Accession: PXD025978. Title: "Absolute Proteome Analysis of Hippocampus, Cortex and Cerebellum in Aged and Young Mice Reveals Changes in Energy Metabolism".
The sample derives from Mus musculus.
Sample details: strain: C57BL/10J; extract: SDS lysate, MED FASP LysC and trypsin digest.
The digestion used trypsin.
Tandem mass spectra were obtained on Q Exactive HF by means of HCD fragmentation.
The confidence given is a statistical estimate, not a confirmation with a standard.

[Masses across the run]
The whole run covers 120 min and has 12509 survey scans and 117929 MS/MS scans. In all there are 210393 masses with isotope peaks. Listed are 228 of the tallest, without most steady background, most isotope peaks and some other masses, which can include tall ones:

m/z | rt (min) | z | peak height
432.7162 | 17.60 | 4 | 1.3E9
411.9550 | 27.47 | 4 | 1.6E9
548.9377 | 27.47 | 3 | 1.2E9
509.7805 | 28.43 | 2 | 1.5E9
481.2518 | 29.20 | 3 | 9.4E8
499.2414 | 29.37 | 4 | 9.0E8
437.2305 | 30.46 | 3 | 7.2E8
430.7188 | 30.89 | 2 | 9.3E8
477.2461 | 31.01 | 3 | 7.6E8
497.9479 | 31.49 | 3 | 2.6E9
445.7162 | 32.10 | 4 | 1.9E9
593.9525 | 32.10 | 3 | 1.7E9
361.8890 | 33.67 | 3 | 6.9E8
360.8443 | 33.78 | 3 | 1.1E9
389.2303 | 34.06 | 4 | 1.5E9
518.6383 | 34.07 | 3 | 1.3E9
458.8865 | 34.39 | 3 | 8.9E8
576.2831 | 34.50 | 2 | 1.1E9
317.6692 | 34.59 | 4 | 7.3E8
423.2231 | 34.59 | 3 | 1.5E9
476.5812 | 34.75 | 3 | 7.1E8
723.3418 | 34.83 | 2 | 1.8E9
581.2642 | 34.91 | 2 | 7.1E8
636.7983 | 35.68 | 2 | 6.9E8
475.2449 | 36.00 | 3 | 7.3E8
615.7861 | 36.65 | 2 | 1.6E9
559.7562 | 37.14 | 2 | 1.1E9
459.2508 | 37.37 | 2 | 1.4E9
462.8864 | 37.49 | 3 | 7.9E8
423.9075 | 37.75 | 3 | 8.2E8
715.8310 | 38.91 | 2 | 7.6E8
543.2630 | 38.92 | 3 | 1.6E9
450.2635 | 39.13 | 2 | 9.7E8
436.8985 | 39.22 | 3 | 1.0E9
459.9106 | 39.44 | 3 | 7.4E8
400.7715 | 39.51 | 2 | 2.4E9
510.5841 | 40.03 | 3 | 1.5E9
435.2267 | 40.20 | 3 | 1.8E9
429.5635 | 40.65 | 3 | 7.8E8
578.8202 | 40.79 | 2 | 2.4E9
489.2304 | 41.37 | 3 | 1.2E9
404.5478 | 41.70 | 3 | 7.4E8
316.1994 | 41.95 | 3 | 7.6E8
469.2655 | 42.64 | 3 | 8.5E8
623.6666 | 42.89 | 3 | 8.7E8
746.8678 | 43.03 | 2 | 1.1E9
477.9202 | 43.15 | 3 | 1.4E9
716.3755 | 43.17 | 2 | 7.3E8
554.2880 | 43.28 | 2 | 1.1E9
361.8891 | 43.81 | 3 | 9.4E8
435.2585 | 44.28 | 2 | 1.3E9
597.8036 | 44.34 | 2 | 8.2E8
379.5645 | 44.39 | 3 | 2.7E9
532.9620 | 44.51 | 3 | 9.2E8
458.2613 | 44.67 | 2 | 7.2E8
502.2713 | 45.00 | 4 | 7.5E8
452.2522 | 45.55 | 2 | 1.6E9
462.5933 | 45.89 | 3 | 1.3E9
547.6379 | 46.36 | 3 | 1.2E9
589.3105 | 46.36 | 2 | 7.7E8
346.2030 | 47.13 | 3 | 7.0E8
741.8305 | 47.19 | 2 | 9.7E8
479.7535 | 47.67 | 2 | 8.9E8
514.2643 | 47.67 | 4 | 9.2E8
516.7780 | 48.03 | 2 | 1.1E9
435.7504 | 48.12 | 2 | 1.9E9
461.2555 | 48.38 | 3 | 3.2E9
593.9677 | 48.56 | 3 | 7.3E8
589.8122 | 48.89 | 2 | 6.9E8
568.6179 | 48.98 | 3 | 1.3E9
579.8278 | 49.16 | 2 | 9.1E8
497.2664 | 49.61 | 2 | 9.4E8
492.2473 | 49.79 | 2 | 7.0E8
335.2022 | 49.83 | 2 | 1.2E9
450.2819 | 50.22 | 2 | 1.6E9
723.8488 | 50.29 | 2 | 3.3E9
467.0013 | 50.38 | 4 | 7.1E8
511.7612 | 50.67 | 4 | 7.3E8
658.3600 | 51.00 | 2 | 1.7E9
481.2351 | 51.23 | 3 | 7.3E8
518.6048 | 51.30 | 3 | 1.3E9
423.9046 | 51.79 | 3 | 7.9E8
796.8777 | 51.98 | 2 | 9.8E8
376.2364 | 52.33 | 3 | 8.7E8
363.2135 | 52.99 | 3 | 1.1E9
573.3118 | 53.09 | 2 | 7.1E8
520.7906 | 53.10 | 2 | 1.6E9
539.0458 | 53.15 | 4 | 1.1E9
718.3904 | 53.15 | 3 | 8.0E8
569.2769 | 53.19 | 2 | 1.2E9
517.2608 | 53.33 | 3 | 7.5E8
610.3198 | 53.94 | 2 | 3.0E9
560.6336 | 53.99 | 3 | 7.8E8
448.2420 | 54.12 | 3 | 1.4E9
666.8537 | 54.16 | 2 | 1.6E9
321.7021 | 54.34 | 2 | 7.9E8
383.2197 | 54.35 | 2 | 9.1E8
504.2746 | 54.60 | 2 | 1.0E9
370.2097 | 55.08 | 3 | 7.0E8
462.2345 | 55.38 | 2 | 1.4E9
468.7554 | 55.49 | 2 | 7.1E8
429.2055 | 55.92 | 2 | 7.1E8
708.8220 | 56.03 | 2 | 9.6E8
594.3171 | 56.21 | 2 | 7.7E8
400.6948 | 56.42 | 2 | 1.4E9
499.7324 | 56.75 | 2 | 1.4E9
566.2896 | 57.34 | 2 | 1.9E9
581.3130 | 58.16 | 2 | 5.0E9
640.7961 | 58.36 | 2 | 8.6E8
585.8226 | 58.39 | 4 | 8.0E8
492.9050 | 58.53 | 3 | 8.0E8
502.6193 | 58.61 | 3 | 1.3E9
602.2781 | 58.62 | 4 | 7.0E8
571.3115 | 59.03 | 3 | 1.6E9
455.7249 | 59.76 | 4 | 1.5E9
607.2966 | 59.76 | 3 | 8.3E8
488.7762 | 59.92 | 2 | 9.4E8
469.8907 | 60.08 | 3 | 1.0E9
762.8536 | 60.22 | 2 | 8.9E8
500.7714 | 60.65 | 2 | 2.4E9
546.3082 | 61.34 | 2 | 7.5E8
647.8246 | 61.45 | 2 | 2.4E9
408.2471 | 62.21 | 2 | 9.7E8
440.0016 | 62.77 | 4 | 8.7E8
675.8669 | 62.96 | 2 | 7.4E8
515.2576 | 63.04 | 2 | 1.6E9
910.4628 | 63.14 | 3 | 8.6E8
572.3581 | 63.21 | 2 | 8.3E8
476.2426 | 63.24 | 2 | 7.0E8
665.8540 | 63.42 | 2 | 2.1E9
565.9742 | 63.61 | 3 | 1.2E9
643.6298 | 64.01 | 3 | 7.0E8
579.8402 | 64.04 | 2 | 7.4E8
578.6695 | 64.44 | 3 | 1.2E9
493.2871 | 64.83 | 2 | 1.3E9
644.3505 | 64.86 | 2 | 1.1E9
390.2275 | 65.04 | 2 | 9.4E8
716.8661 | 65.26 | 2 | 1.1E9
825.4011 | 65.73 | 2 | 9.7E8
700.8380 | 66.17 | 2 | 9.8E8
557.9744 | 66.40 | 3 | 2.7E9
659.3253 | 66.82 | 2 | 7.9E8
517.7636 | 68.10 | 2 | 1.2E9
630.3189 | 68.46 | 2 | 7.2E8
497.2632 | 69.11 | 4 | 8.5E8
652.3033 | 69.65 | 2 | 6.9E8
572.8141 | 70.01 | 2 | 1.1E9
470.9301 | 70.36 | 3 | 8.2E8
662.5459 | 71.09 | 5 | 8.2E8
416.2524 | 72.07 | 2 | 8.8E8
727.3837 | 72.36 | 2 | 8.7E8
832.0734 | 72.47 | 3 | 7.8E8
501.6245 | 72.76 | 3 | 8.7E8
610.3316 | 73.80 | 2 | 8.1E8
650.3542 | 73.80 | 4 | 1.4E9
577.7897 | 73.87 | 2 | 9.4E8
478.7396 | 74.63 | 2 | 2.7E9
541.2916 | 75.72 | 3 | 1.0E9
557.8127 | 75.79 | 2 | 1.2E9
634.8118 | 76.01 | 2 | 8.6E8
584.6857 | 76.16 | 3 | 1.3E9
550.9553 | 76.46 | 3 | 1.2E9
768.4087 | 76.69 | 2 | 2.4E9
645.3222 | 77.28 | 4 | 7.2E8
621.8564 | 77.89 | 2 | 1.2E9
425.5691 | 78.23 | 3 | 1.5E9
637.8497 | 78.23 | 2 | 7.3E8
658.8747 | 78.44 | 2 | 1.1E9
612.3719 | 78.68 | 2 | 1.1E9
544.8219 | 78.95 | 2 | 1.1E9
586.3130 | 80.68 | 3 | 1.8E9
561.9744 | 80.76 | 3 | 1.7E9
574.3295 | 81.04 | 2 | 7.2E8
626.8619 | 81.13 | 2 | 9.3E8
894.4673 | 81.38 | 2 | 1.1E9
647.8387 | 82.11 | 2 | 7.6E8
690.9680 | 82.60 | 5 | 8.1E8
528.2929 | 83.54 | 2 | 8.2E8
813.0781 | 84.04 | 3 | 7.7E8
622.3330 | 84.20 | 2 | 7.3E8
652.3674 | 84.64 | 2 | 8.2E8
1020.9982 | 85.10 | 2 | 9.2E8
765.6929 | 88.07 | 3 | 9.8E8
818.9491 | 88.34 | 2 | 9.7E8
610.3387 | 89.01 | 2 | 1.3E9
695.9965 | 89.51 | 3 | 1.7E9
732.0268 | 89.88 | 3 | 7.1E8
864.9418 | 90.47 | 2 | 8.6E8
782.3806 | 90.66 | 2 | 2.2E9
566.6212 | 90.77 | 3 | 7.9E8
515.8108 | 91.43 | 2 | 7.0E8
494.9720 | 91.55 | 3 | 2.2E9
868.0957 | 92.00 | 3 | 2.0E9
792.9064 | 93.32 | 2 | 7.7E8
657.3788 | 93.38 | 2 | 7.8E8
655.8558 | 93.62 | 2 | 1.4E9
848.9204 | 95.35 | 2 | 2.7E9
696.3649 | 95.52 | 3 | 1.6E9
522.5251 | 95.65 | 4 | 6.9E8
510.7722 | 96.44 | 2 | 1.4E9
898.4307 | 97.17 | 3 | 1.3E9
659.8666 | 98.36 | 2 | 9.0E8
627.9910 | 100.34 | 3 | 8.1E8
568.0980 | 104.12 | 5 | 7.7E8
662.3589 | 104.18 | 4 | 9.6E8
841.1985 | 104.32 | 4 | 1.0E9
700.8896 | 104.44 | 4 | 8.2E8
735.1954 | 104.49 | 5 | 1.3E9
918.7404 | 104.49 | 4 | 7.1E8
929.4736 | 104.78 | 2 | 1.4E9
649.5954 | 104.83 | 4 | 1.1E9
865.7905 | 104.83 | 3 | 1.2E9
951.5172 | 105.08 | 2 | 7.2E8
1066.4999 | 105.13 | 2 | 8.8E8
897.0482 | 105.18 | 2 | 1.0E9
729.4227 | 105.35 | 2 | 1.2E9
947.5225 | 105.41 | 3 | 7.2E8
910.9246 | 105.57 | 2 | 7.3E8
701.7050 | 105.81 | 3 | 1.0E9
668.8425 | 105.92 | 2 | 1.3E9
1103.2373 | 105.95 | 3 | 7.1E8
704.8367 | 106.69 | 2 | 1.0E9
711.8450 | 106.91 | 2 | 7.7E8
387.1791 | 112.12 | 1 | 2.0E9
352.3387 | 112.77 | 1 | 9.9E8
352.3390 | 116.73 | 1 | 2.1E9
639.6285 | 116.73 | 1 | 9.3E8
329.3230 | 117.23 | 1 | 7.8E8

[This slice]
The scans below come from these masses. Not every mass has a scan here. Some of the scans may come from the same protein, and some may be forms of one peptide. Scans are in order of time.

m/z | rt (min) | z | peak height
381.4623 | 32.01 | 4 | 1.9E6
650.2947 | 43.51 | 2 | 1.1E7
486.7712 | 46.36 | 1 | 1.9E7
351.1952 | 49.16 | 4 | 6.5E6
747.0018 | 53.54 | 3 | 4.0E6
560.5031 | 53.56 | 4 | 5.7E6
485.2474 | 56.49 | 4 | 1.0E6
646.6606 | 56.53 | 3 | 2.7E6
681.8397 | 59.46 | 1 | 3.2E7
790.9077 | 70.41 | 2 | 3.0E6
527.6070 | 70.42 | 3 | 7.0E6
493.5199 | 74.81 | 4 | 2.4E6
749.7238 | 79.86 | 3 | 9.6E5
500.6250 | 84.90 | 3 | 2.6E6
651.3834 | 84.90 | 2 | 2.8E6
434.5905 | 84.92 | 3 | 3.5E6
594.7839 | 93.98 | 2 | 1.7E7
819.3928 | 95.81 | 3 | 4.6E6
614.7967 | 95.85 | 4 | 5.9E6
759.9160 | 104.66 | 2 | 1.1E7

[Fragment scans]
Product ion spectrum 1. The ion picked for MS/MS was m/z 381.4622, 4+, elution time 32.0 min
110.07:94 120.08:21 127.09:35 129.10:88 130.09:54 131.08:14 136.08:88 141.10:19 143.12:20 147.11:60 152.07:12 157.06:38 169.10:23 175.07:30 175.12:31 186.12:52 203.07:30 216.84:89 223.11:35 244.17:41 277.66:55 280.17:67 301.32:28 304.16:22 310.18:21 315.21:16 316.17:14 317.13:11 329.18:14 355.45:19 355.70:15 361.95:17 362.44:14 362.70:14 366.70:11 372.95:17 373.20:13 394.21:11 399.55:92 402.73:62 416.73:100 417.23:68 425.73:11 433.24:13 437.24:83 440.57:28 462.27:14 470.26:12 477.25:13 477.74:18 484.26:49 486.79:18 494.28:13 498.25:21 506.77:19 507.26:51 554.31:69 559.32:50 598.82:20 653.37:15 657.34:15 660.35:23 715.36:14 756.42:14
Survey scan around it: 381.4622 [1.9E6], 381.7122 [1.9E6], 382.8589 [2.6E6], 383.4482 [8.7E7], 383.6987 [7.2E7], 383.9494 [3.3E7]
Peak assignments: 110.07 (imm H), 136.08 (imm Y), 175.12 (y1+), 186.12 (a2+), 277.66 (y4++), 304.16 (y2+), 310.18 (b3-NH3+), 399.55 (y9+++), 437.24 (y10+++), 470.26 (y11+++), 477.25 (y7++), 494.28 (internal LSRH), 554.31 (y4+), 598.82 (y9++), 653.37 (y5+)
Matches: {"NVLSRHYVHLER": "99%"}

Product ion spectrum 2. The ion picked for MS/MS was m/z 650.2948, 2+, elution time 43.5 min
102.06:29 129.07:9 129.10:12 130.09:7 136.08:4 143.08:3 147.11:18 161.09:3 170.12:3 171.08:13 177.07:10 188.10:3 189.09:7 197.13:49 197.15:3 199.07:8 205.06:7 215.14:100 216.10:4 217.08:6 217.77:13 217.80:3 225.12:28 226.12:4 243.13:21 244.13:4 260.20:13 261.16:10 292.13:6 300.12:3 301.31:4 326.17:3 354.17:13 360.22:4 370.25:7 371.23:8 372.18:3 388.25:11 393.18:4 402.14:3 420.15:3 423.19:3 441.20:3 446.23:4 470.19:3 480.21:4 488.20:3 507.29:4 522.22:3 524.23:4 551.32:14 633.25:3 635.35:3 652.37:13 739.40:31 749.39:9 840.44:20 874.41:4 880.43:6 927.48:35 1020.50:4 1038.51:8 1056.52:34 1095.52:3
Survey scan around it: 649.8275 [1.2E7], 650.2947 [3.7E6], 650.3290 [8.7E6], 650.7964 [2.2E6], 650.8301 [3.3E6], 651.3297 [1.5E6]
Peak assignments: 129.10 (y1-H2O+), 130.09 (y1-NH3+), 147.11 (y1+), 177.07 (a2+), 205.06 (b2+), 244.13 (y2-NH3+), 261.16 (y2+), 360.22 (y3+), 402.14 (b4-H2O+), 420.15 (b4+), 507.29 (y4+), 635.35 (y5+), 749.39 (y6+), 880.43 (y7+), 1095.52 (y9+)
Matches: {"TCNTMNQFVNK": "90%"}
Probable co-eluting peptide: EIESTSTYQLK (2+), giving 243.13 (b2+), 260.20 (y2+), 372.18 (b3+), 388.25 (y3+), 551.32 (y4+), 652.37 (y5+), 739.40 (y6+), 840.44 (y7+), 927.48 (y8+), 1056.52 (y9+)

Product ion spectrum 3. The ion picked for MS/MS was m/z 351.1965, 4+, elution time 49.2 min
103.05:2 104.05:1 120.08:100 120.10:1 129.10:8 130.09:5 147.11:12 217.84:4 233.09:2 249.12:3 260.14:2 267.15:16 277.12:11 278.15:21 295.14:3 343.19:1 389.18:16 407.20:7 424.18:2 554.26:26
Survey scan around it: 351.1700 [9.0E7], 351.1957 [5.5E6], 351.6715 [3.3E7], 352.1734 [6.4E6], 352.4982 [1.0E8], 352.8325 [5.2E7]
Peak assignments: 120.08 (imm F), 129.10 (y1-H2O+), 130.09 (y1-NH3+), 147.11 (y1+), 343.19 (y8+++)
Matches: {"NIFPYHEVRVK": "60%"}

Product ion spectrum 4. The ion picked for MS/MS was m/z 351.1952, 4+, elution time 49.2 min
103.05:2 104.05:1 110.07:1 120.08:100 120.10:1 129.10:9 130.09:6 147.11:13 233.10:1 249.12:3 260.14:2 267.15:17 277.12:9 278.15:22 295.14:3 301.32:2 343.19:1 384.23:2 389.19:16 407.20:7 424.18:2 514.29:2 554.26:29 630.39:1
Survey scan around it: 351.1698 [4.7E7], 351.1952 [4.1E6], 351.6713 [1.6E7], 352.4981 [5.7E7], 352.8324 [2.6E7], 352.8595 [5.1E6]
Peak assignments: 110.07 (imm H), 120.08 (imm F), 129.10 (y1-H2O+), 130.09 (y1-NH3+), 147.11 (y1+), 343.19 (y8+++), 384.23 (y6++), 514.29 (y8++), 630.39 (y5+)
Matches: {"NIFPYHEVRVK": "90%"}

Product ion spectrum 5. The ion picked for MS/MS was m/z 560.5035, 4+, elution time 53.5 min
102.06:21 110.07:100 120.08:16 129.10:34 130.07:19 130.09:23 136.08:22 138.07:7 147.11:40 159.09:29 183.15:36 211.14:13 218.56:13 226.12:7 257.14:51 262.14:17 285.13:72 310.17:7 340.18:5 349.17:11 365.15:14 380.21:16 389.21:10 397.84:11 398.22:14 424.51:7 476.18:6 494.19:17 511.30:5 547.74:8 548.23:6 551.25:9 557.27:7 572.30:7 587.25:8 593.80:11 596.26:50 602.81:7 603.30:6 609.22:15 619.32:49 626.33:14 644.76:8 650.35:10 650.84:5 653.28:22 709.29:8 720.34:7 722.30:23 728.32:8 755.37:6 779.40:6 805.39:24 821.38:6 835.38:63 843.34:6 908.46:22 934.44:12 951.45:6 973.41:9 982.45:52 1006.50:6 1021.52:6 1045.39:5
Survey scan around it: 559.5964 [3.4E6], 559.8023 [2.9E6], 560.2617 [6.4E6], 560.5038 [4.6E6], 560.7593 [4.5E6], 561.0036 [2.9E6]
Peak assignments: 102.06 (imm E), 120.08 (imm F), 129.10 (y1-H2O+), 130.09 (y1-NH3+), 147.11 (y1+), 159.09 (imm W), 262.14 (y2+), 349.17 (y3+), 397.84 (y10+++), 547.74 (y9++), 587.25 (y10-H2O++), 596.26 (y10++), 619.32 (b5+), 653.28 (y11++), 709.29 (y12-NH3++), 728.32 (internal PTERED), 805.39 (b6+), 934.44 (b7+)
Matches: {"FRSLDWENPTEREDDSDK": "90%"}
Probable co-eluting peptide: HFILDECDK (2+), giving 285.13 (b2+), 365.15 (y3+), 494.19 (y4+), 511.30 (b4+), 609.22 (y5+), 626.33 (b5+), 722.30 (y6+), 755.37 (b6+), 835.38 (y7+), 973.41 (b8+), 982.45 (y8+)

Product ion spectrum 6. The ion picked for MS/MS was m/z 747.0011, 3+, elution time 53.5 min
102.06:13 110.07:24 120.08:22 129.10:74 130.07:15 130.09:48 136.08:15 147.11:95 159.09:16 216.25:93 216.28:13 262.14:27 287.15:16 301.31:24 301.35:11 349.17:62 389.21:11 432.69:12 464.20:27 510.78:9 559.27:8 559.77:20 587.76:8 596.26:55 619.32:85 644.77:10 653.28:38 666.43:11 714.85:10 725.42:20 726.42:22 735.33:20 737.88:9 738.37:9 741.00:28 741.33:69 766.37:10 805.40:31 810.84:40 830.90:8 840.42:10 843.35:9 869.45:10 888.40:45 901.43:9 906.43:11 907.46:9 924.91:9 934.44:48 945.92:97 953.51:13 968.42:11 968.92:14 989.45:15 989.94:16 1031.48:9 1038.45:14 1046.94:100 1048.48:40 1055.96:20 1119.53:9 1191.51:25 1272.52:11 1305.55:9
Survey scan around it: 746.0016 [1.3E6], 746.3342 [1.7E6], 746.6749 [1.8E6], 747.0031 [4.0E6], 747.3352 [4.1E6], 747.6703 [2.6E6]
The same neutral mass as scan 5, in a different charge state and at about the same time. Recurring here: that scan's b5+, b6+, b7+, y1+, y2+, y3+, y10++ and y11++.
Peak assignments: 102.06 (imm E), 120.08 (imm F), 129.10 (y1-H2O+), 130.09 (y1-NH3+), 147.11 (y1+), 159.09 (imm W), 262.14 (y2+), 287.15 (b2-NH3+), 349.17 (y3+), 432.69 (y7++), 464.20 (y4+), 587.76 (y10-NH3++), 596.26 (y10++), 619.32 (b5+), 644.77 (y11-NH3++), 653.28 (y11++), 741.00 (p-H2O+++), 741.33 (p-NH3+++), 766.37 (b12++), 805.40 (b6+), 810.84 (y13++), 830.90 (b13++), 888.40 (b14++), 924.91 (y15++), 934.44 (b7+), 945.92 (b15++), 968.42 (y16++), 968.92 (y16++ isotope), 989.45 (b16++), 1031.48 (b8-NH3+), 1046.94 (b17++), 1048.48 (b8+), 1191.51 (y10+), 1305.55 (y11+)
Matches: {"FRSLDWENPTEREDDSDK": "99%"}

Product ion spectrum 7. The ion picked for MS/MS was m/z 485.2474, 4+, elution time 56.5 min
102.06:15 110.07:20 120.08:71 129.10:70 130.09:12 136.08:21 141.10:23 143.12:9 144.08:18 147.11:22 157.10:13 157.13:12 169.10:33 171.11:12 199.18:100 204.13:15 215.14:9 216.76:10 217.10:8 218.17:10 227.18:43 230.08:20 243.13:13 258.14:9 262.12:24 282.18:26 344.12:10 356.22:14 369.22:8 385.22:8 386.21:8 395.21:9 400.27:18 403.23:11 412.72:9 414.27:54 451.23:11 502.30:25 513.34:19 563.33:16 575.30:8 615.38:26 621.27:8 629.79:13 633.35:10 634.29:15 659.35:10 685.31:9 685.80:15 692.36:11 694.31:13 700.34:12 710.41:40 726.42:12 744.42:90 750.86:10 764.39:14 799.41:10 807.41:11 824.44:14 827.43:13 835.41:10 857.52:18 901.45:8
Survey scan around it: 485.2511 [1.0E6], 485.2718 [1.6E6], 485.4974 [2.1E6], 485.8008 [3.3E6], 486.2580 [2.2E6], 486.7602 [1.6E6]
Peak assignments: 102.06 (imm E), 110.07 (imm H), 129.10 (a2+), 130.09 (y1-NH3+), 147.11 (y1+), 157.10 (b2+), 282.18 (internal PAL), 356.22 (internal LIE), 451.23 (y7++), 629.79 (y10++), 633.35 (y5+), 685.31 (y11-H2O++), 685.80 (y11-NH3++), 694.31 (y11++), 750.86 (y12++), 764.39 (y6+), 807.41 (y13++), 901.45 (y7+)
Matches: {"GVPALIENDQHMNCIRK": "99%"}

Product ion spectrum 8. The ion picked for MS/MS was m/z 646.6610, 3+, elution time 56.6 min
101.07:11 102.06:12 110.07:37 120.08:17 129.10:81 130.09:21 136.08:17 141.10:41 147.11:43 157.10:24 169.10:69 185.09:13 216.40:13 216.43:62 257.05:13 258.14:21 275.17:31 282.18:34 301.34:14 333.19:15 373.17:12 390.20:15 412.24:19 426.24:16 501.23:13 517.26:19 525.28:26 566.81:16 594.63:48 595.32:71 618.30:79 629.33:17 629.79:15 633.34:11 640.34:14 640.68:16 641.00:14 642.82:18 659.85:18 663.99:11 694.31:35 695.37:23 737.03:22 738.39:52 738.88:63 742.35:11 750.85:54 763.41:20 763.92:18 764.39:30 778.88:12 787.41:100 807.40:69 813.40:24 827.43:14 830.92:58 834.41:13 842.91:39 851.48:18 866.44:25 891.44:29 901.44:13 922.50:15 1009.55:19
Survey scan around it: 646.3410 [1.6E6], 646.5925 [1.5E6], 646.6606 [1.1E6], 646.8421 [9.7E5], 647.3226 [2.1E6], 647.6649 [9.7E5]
The same neutral mass as scan 7, in a different charge state and at about the same time. Recurring here: that scan's b2+, y1+, y6+, y10++, y11++, y12++ and y13++.
Peak assignments: 101.07 (imm Q), 102.06 (imm E), 110.07 (imm H), 129.10 (a2+), 130.09 (y1-NH3+), 147.11 (y1+), 157.10 (b2+), 282.18 (internal PAL), 594.63 (y15+++), 629.79 (y10++), 694.31 (y11++), 742.35 (y12-NH3++), 750.85 (y12++), 764.39 (y6+), 807.40 (y13++), 834.41 (y14-NH3++), 842.91 (y14++), 891.44 (y15++)
Matches: {"GVPALIENDQHMNCIRK": "99%"}
Probable co-eluting peptide: AADRLPNLASPSAEGPPRPSPGTAPR (4+), giving 738.39 (b7+), 851.48 (b8+), 922.50 (b9+), 1009.55 (b10+)

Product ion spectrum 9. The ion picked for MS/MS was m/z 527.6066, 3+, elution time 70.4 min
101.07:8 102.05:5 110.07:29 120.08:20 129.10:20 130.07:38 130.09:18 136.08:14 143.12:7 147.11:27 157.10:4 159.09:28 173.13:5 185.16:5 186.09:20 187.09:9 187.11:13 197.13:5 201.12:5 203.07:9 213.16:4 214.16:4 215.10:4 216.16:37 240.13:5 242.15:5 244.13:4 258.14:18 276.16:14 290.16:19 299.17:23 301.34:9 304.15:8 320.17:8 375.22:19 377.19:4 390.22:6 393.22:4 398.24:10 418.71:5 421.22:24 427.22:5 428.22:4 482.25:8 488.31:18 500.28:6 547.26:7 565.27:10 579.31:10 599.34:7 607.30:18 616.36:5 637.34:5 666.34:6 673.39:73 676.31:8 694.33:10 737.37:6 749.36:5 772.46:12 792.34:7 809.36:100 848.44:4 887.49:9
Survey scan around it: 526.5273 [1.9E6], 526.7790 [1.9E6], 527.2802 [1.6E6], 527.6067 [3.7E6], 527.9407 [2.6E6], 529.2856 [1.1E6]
Peak assignments: 101.07 (imm Q), 102.05 (imm E), 129.10 (y1-H2O+), 130.09 (y1-NH3+), 136.08 (imm Y), 147.11 (y1+), 157.10 (internal VG), 159.09 (imm W), 185.16 (internal LV-CO), 186.09 (internal GQ), 187.11 (internal DV-CO), 203.07 (internal SD), 213.16 (internal LV), 214.16 (internal QL-CO), 215.10 (internal DV), 242.15 (internal QL), 258.14 (y2-H2O+), 276.16 (y2+), 299.17 (internal GQL), 304.15 (b4++), 320.17 (b2+), 375.22 (y3+), 393.22 (a3+), 398.24 (internal VGQL), 421.22 (b3+), 488.31 (y4+), 579.31 (a4+), 599.34 (y5-NH3+), 607.30 (b4+), 616.36 (y5+), 673.39 (y6+), 676.31 (b5-H2O+), 694.33 (b5+), 772.46 (y7+), 792.34 (b6-NH3+), 809.36 (b6+), 887.49 (y8+)
Matches: {"RYTWSDVGQLVEK": "99%"}

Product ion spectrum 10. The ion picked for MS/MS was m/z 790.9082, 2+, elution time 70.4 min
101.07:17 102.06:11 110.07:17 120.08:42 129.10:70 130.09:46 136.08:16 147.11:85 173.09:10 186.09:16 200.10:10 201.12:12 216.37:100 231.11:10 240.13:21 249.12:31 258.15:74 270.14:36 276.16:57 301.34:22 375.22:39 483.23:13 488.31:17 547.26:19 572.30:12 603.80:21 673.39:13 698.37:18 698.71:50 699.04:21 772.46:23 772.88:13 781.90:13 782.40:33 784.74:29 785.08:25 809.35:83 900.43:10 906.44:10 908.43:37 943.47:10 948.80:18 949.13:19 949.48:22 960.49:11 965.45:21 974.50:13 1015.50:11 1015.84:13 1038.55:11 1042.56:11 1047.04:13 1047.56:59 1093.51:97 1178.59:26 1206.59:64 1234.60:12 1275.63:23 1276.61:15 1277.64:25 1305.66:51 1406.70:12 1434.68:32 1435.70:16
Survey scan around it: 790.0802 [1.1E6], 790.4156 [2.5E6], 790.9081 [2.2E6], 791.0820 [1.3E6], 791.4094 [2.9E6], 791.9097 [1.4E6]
The same neutral mass as scan 9, in a different charge state and at about the same time. Shared peaks include that scan's b6+, y1+, y2+, y3+, y4+, y6+ and y7+.
Peak assignments: 101.07 (imm Q), 102.06 (imm E), 129.10 (y1-H2O+), 130.09 (y1-NH3+), 136.08 (imm Y), 147.11 (y1+), 186.09 (internal GQ), 258.15 (y2-H2O+), 276.16 (y2+), 375.22 (y3+), 483.23 (b8++), 488.31 (y4+), 547.26 (b9++), 603.80 (b10++), 673.39 (y6+), 772.46 (y7+), 781.90 (p-H2O++), 782.40 (p-NH3++), 809.35 (b6+), 908.43 (b7+), 965.45 (b8+), 1093.51 (b9+), 1178.59 (a10+), 1206.59 (b10+), 1305.66 (b11+), 1406.70 (y12-H2O+)
Matches: {"RYTWSDVGQLVEK": "99%"}

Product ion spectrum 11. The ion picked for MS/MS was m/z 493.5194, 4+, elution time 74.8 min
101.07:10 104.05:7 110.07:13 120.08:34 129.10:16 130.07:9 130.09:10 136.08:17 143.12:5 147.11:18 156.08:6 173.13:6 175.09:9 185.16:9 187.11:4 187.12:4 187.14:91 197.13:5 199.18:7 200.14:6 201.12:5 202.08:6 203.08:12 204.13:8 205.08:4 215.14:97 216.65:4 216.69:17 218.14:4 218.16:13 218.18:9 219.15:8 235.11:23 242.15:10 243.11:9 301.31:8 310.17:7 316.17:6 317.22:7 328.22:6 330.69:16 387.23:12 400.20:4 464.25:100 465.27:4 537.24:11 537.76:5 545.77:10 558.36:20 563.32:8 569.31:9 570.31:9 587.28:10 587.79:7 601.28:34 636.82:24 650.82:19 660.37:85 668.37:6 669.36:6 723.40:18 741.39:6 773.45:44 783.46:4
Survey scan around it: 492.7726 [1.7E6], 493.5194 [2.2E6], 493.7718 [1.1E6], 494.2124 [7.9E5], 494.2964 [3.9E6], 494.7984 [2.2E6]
Peak assignments: 101.07 (imm Q), 104.05 (imm M), 129.10 (y1-H2O+), 130.09 (y1-NH3+), 147.11 (y1+), 187.11 (y2-NH3+), 204.13 (y2+), 317.22 (y3+), 558.36 (y6+), 601.28 (b10++), 650.82 (b11++)
Matches: {"MRSQEGRPMQVIGALIGK": "90%"}
Probable co-eluting peptide: TLLPVPGYK (2+), giving 215.14 (b2+), 310.17 (y2+), 328.22 (b3+), 464.25 (y4+), 563.32 (y5+), 660.37 (y6+), 773.45 (y7+)

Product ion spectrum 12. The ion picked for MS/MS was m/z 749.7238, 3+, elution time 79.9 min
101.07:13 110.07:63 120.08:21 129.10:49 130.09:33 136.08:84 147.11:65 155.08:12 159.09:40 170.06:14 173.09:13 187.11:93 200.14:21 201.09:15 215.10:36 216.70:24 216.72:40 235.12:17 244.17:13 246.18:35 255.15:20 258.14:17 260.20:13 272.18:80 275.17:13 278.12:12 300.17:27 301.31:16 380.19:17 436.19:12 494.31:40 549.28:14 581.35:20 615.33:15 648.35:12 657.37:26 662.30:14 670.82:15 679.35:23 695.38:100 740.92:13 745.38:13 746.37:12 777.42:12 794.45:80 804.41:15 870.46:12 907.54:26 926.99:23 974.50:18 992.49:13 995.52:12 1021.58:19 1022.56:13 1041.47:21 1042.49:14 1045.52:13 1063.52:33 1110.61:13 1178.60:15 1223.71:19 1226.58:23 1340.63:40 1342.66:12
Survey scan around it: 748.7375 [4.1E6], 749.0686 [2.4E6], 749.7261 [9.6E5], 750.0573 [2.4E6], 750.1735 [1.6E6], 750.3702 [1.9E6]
Peak assignments: 110.07 (imm H), 129.10 (y1-H2O+), 130.09 (y1-NH3+), 136.08 (imm Y), 147.11 (y1+), 159.09 (imm W), 235.12 (internal HP), 260.20 (y2+), 272.18 (a2+), 278.12 (internal YN), 300.17 (b2+), 380.19 (internal LEH), 436.19 (internal NSPH), 494.31 (y4+), 581.35 (y5+), 662.30 (b11-NH3++), 670.82 (b11++), 679.35 (b5+), 695.38 (y6+), 777.42 (y7-NH3+), 794.45 (y7+), 907.54 (y8+), 974.50 (y17++), 992.49 (b8+), 1021.58 (y9+), 1045.52 (b9-H2O+), 1063.52 (b9+), 1226.58 (b10+), 1340.63 (b11+)
Matches: {"WILEHPESAYNLVNSPHLK": "99%"}

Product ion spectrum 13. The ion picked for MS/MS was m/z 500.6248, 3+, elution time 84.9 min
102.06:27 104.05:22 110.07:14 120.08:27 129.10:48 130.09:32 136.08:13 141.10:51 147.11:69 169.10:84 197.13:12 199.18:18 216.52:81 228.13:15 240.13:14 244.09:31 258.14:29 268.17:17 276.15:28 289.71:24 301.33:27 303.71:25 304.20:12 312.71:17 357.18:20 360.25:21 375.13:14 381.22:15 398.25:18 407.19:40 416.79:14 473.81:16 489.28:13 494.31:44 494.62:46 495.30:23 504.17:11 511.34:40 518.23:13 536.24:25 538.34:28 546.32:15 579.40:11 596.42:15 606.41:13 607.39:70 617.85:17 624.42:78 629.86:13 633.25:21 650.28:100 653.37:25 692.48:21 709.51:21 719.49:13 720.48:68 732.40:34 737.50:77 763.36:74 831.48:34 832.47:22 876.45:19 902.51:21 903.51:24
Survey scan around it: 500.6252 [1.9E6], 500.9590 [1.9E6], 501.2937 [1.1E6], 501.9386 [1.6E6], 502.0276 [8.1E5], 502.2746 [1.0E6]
Peak assignments: 102.06 (imm E), 104.05 (imm M), 129.10 (y1-H2O+), 130.09 (y1-NH3+), 147.11 (y1+), 228.13 (internal LN), 244.09 (internal NE), 258.14 (y2-H2O+), 276.15 (y2+), 303.71 (b5-H2O++), 312.71 (b5++), 357.18 (internal LNE), 360.25 (b6-H2O++), 375.13 (internal NEM), 381.22 (b3-NH3+), 398.25 (b3+), 407.19 (y3+), 416.79 (b7-H2O++), 473.81 (b8-H2O++), 494.31 (b4-NH3+), 494.62 (p-H2O+++), 504.17 (internal NEME), 511.34 (b4+), 518.23 (y4-H2O+), 536.24 (y4+), 538.34 (b9-H2O++), 596.42 (a5+), 606.41 (b5-H2O+), 607.39 (b5-NH3+), 624.42 (b5+), 629.86 (y10++), 633.25 (y5-NH3+), 650.28 (y5+), 709.51 (a6+), 719.49 (b6-H2O+), 720.48 (b6-NH3+), 737.50 (b6+), 763.36 (y6+), 876.45 (y7+)
Matches: {"QIRILLLNEMEK": "99%"}

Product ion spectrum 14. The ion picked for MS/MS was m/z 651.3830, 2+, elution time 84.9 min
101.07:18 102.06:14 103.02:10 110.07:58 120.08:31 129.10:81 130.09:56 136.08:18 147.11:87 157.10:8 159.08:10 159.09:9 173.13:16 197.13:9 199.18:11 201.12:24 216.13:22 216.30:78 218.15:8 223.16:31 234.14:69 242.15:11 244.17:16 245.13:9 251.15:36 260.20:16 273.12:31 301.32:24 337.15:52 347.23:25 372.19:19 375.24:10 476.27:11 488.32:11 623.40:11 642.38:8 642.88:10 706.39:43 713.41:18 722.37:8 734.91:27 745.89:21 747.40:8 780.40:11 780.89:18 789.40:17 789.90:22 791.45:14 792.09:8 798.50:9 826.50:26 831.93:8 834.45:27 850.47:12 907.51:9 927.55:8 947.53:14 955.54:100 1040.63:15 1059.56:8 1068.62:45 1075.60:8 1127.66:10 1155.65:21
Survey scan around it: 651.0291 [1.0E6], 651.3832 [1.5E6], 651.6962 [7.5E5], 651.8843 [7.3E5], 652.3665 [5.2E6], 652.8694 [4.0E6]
Peak assignments: 102.06 (imm E), 129.10 (y1-H2O+), 130.09 (y1-NH3+), 147.11 (y1+), 159.08 (b2+), 159.09 (imm W), 216.13 (y2-H2O+), 234.14 (y2+), 347.23 (y3+), 476.27 (y4+), 642.38 (p-H2O++), 642.88 (p-H2O++ isotope), 713.41 (b6+), 798.50 (a7+), 826.50 (b7+), 955.54 (b8+), 1040.63 (a9+), 1068.62 (b9+), 1127.66 (a10+), 1155.65 (b10+)
Matches: {"SAVRWLLELSK": "99%"}

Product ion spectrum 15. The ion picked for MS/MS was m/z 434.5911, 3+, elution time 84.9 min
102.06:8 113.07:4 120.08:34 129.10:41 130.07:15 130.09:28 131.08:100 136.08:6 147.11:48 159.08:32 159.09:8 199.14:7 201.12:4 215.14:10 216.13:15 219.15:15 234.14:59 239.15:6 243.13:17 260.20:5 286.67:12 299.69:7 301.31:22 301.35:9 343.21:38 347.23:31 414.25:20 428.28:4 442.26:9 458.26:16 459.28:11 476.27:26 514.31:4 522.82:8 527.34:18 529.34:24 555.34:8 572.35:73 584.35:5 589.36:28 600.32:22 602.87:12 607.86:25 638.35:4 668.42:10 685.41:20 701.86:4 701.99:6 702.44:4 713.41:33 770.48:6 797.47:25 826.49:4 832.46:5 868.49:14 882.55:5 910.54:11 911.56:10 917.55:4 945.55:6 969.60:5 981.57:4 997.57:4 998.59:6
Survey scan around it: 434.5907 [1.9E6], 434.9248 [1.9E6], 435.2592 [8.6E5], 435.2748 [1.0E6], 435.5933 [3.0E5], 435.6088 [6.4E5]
The same neutral mass as scan 14, at another charge and at about the same time. The peaks in common include scan 14's b2+, b6+, b7+, y1+, y2+, y3+ and y4+.
Peak assignments: 102.06 (imm E), 129.10 (y1-H2O+), 130.09 (y1-NH3+), 131.08 (a2+), 147.11 (y1+), 159.08 (b2+), 159.09 (imm W), 201.12 (internal LS), 215.14 (internal LE-CO), 216.13 (y2-H2O+), 234.14 (y2+), 243.13 (internal LE), 286.67 (y5-NH3++), 343.21 (y6-NH3++), 347.23 (y3+), 414.25 (b4+), 442.26 (internal VRW), 458.26 (y4-H2O+), 476.27 (y4+), 514.31 (y8-NH3++), 522.82 (y8++), 555.34 (internal VRWL), 572.35 (y9++), 589.36 (y5+), 600.32 (b5+), 607.86 (y10++), 685.41 (y6-NH3+), 702.44 (y6+), 713.41 (b6+), 826.49 (b7+)
Matches: {"SAVRWLLELSK": "99%"}

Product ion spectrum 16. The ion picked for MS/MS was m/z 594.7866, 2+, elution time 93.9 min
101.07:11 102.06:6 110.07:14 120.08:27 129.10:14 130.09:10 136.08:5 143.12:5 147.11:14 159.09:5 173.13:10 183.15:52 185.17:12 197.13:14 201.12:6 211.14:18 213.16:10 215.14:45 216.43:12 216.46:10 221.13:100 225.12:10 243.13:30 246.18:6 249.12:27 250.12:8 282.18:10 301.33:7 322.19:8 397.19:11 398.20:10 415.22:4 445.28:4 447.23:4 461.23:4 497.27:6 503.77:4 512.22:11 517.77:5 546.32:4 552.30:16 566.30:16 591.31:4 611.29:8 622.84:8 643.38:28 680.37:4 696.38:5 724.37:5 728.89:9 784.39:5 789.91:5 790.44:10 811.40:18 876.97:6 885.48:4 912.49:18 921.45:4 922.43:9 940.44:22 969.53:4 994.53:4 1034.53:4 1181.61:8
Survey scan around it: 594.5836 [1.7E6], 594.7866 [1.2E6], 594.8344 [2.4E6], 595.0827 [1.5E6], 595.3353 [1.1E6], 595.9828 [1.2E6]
Peak assignments: 102.06 (imm E), 120.08 (imm F), 129.10 (y1-H2O+), 130.09 (y1-NH3+), 147.11 (y1+), 221.13 (a2+), 249.12 (b2+), 250.12 (y2+), 397.19 (y3+), 415.22 (internal SLVD), 512.22 (y4+), 611.29 (y5+), 724.37 (y6+), 811.40 (y7+), 922.43 (y8-H2O+), 940.44 (y8+)
Matches: {"TFESLVDFCK": "99%"}

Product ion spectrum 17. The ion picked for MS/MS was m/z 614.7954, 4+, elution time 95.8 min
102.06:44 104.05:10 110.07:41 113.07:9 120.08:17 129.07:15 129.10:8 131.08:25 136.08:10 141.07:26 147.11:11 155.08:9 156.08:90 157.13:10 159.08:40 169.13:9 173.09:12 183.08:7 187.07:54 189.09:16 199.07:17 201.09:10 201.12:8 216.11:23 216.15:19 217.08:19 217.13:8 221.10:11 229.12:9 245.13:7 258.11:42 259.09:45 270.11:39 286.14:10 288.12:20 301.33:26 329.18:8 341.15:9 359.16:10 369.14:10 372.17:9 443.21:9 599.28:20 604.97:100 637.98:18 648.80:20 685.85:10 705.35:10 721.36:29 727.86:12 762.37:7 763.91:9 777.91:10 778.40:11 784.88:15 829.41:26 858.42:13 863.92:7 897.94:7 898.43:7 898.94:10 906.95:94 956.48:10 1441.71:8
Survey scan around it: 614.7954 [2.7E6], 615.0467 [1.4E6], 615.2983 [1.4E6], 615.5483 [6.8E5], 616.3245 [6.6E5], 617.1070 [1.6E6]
Peak assignments: 102.06 (imm E), 110.07 (imm H), 120.08 (imm F), 129.07 (internal AG), 131.08 (a2+), 136.08 (imm Y), 141.07 (b2-H2O+), 156.08 (y1+), 159.08 (b2+), 173.09 (internal EA-CO), 183.08 (internal EA-H2O), 187.07 (internal GE), 189.09 (internal SE-CO), 199.07 (internal SE-H2O), 201.09 (internal EA), 201.12 (internal EV-CO), 217.08 (internal SE), 217.13 (internal PF-CO), 229.12 (internal EV), 245.13 (internal PF), 258.11 (internal EAG), 259.09 (y2+), 270.11 (b3-H2O+), 286.14 (internal GEV), 288.12 (b3+), 341.15 (b4-H2O+), 372.17 (y3+), 443.21 (y4+), 604.97 (y15+++), 637.98 (y16+++), 727.86 (y12++), 784.88 (y13++), 858.42 (y14++), 897.94 (y15-H2O++), 898.43 (y15-NH3++), 898.94 (y15-NH3++ isotope), 906.95 (y15++), 956.48 (y16++)
Matches: {"ASEAGEVPFNHEILREAYALCH": "99%"}

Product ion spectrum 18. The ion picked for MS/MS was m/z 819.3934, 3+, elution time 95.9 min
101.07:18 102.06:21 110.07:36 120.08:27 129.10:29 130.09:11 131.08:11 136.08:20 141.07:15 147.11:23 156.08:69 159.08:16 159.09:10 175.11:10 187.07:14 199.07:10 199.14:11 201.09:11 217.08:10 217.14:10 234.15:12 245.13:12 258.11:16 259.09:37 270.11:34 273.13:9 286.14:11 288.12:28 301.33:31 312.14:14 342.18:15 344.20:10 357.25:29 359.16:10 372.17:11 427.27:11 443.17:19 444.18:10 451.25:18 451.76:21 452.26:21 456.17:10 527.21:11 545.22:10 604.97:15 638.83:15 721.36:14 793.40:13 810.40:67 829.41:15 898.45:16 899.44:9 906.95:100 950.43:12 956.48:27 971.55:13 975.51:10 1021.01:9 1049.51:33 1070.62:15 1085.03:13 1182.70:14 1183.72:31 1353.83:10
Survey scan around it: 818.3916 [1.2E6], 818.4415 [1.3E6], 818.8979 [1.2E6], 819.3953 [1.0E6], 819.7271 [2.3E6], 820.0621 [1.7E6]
Same neutral mass as scan 17, in a different charge state and at about the same time. Recurring here: scan 17's b2+, b3+, y1+, y2+, y3+, y15++ and y16++.
Peak assignments: 102.06 (imm E), 110.07 (imm H), 120.08 (imm F), 131.08 (a2+), 136.08 (imm Y), 141.07 (b2-H2O+), 156.08 (y1+), 159.08 (b2+), 187.07 (internal GE), 199.07 (internal SE-H2O), 201.09 (internal EA), 217.08 (internal SE), 258.11 (internal EAG), 259.09 (y2+), 270.11 (b3-H2O+), 286.14 (internal GEV), 288.12 (b3+), 344.20 (internal VPF), 359.16 (b4+), 372.17 (y3+), 527.21 (b6-H2O+), 545.22 (b6+), 906.95 (y15++), 956.48 (y16++), 1021.01 (y17++), 1049.51 (y18++), 1085.03 (y19++)
Matches: {"ASEAGEVPFNHEILREAYALCH": "90%"}

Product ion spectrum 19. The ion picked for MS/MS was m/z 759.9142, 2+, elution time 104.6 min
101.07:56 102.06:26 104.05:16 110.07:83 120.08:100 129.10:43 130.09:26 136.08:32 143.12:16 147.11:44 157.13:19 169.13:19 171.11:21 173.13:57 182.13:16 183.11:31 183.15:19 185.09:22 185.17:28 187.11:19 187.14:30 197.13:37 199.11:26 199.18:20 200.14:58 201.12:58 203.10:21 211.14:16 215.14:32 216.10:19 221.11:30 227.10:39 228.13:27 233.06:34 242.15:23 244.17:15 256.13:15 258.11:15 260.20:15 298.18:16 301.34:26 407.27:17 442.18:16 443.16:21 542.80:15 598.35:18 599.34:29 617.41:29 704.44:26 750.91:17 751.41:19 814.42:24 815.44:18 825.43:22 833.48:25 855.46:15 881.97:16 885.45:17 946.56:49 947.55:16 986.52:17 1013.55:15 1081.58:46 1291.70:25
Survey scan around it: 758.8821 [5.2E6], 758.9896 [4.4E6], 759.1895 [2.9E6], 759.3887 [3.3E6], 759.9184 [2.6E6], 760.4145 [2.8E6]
Peak assignments: 101.07 (a1+), 102.06 (imm E), 120.08 (imm F), 129.10 (y1-H2O+), 130.09 (y1-NH3+), 147.11 (y1+), 200.14 (a2+), 228.13 (b2+), 260.20 (y2+), 298.18 (internal SPL), 407.27 (y3+), 442.18 (b4-H2O+), 443.16 (b4-NH3+), 617.41 (y5+), 704.44 (y6+), 750.91 (p-H2O++), 751.41 (p-NH3++), 833.48 (y7+), 946.56 (y8+), 1291.70 (y11+)
Matches: {"QVCEIIESPLFLK": "99%"}

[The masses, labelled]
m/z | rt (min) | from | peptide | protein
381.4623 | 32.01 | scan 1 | NVLSRHYVHLER | Agl
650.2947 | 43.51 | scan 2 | TCNTMNQFVNK | Cops6
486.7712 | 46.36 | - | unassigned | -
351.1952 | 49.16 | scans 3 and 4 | NIFPYHEVRVK | Agl
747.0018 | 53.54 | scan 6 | FRSLDWENPTEREDDSDK | Agl
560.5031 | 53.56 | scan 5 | FRSLDWENPTEREDDSDK | Agl
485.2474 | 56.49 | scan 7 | GVPALIENDQHMNCIRK | Agl
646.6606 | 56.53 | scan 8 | GVPALIENDQHMNCIRK | Agl
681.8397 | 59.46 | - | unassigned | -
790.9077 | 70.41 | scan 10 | RYTWSDVGQLVEK | Agl
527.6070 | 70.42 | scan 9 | RYTWSDVGQLVEK | Agl
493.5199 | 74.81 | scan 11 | MRSQEGRPMQVIGALIGK | Cops6
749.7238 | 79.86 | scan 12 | WILEHPESAYNLVNSPHLK | Agl
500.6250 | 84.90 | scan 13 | QIRILLLNEMEK | Agl
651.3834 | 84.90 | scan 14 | SAVRWLLELSK | Agl
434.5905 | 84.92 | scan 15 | SAVRWLLELSK | Agl
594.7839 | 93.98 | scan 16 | TFESLVDFCK | Hadh
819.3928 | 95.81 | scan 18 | ASEAGEVPFNHEILREAYALCH | Cops6
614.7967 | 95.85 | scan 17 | ASEAGEVPFNHEILREAYALCH | Cops6
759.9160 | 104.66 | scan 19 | QVCEIIESPLFLK | Cops6

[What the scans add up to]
- Scans 1, 4, 5, 6, 7, 8, 9, 10, 12, 13, 14 and 15: 8 peptides of Glycogen debranching enzyme (Agl, F8VPN4). These scans cover residues 6-17, 62-79, 191-203, 227-245, 270-286, 1292-1302, 1304-1314 and 1483-1494 of its 1532 residues. Scan 3 may belong here too.
- Scans 2, 11, 17, 18 and 19: 4 peptides of COP9 signalosome complex subunit 6 (Cops6, O88545). These scans cover residues 55-72, 138-150, 241-262 and 295-305 of its 324 residues.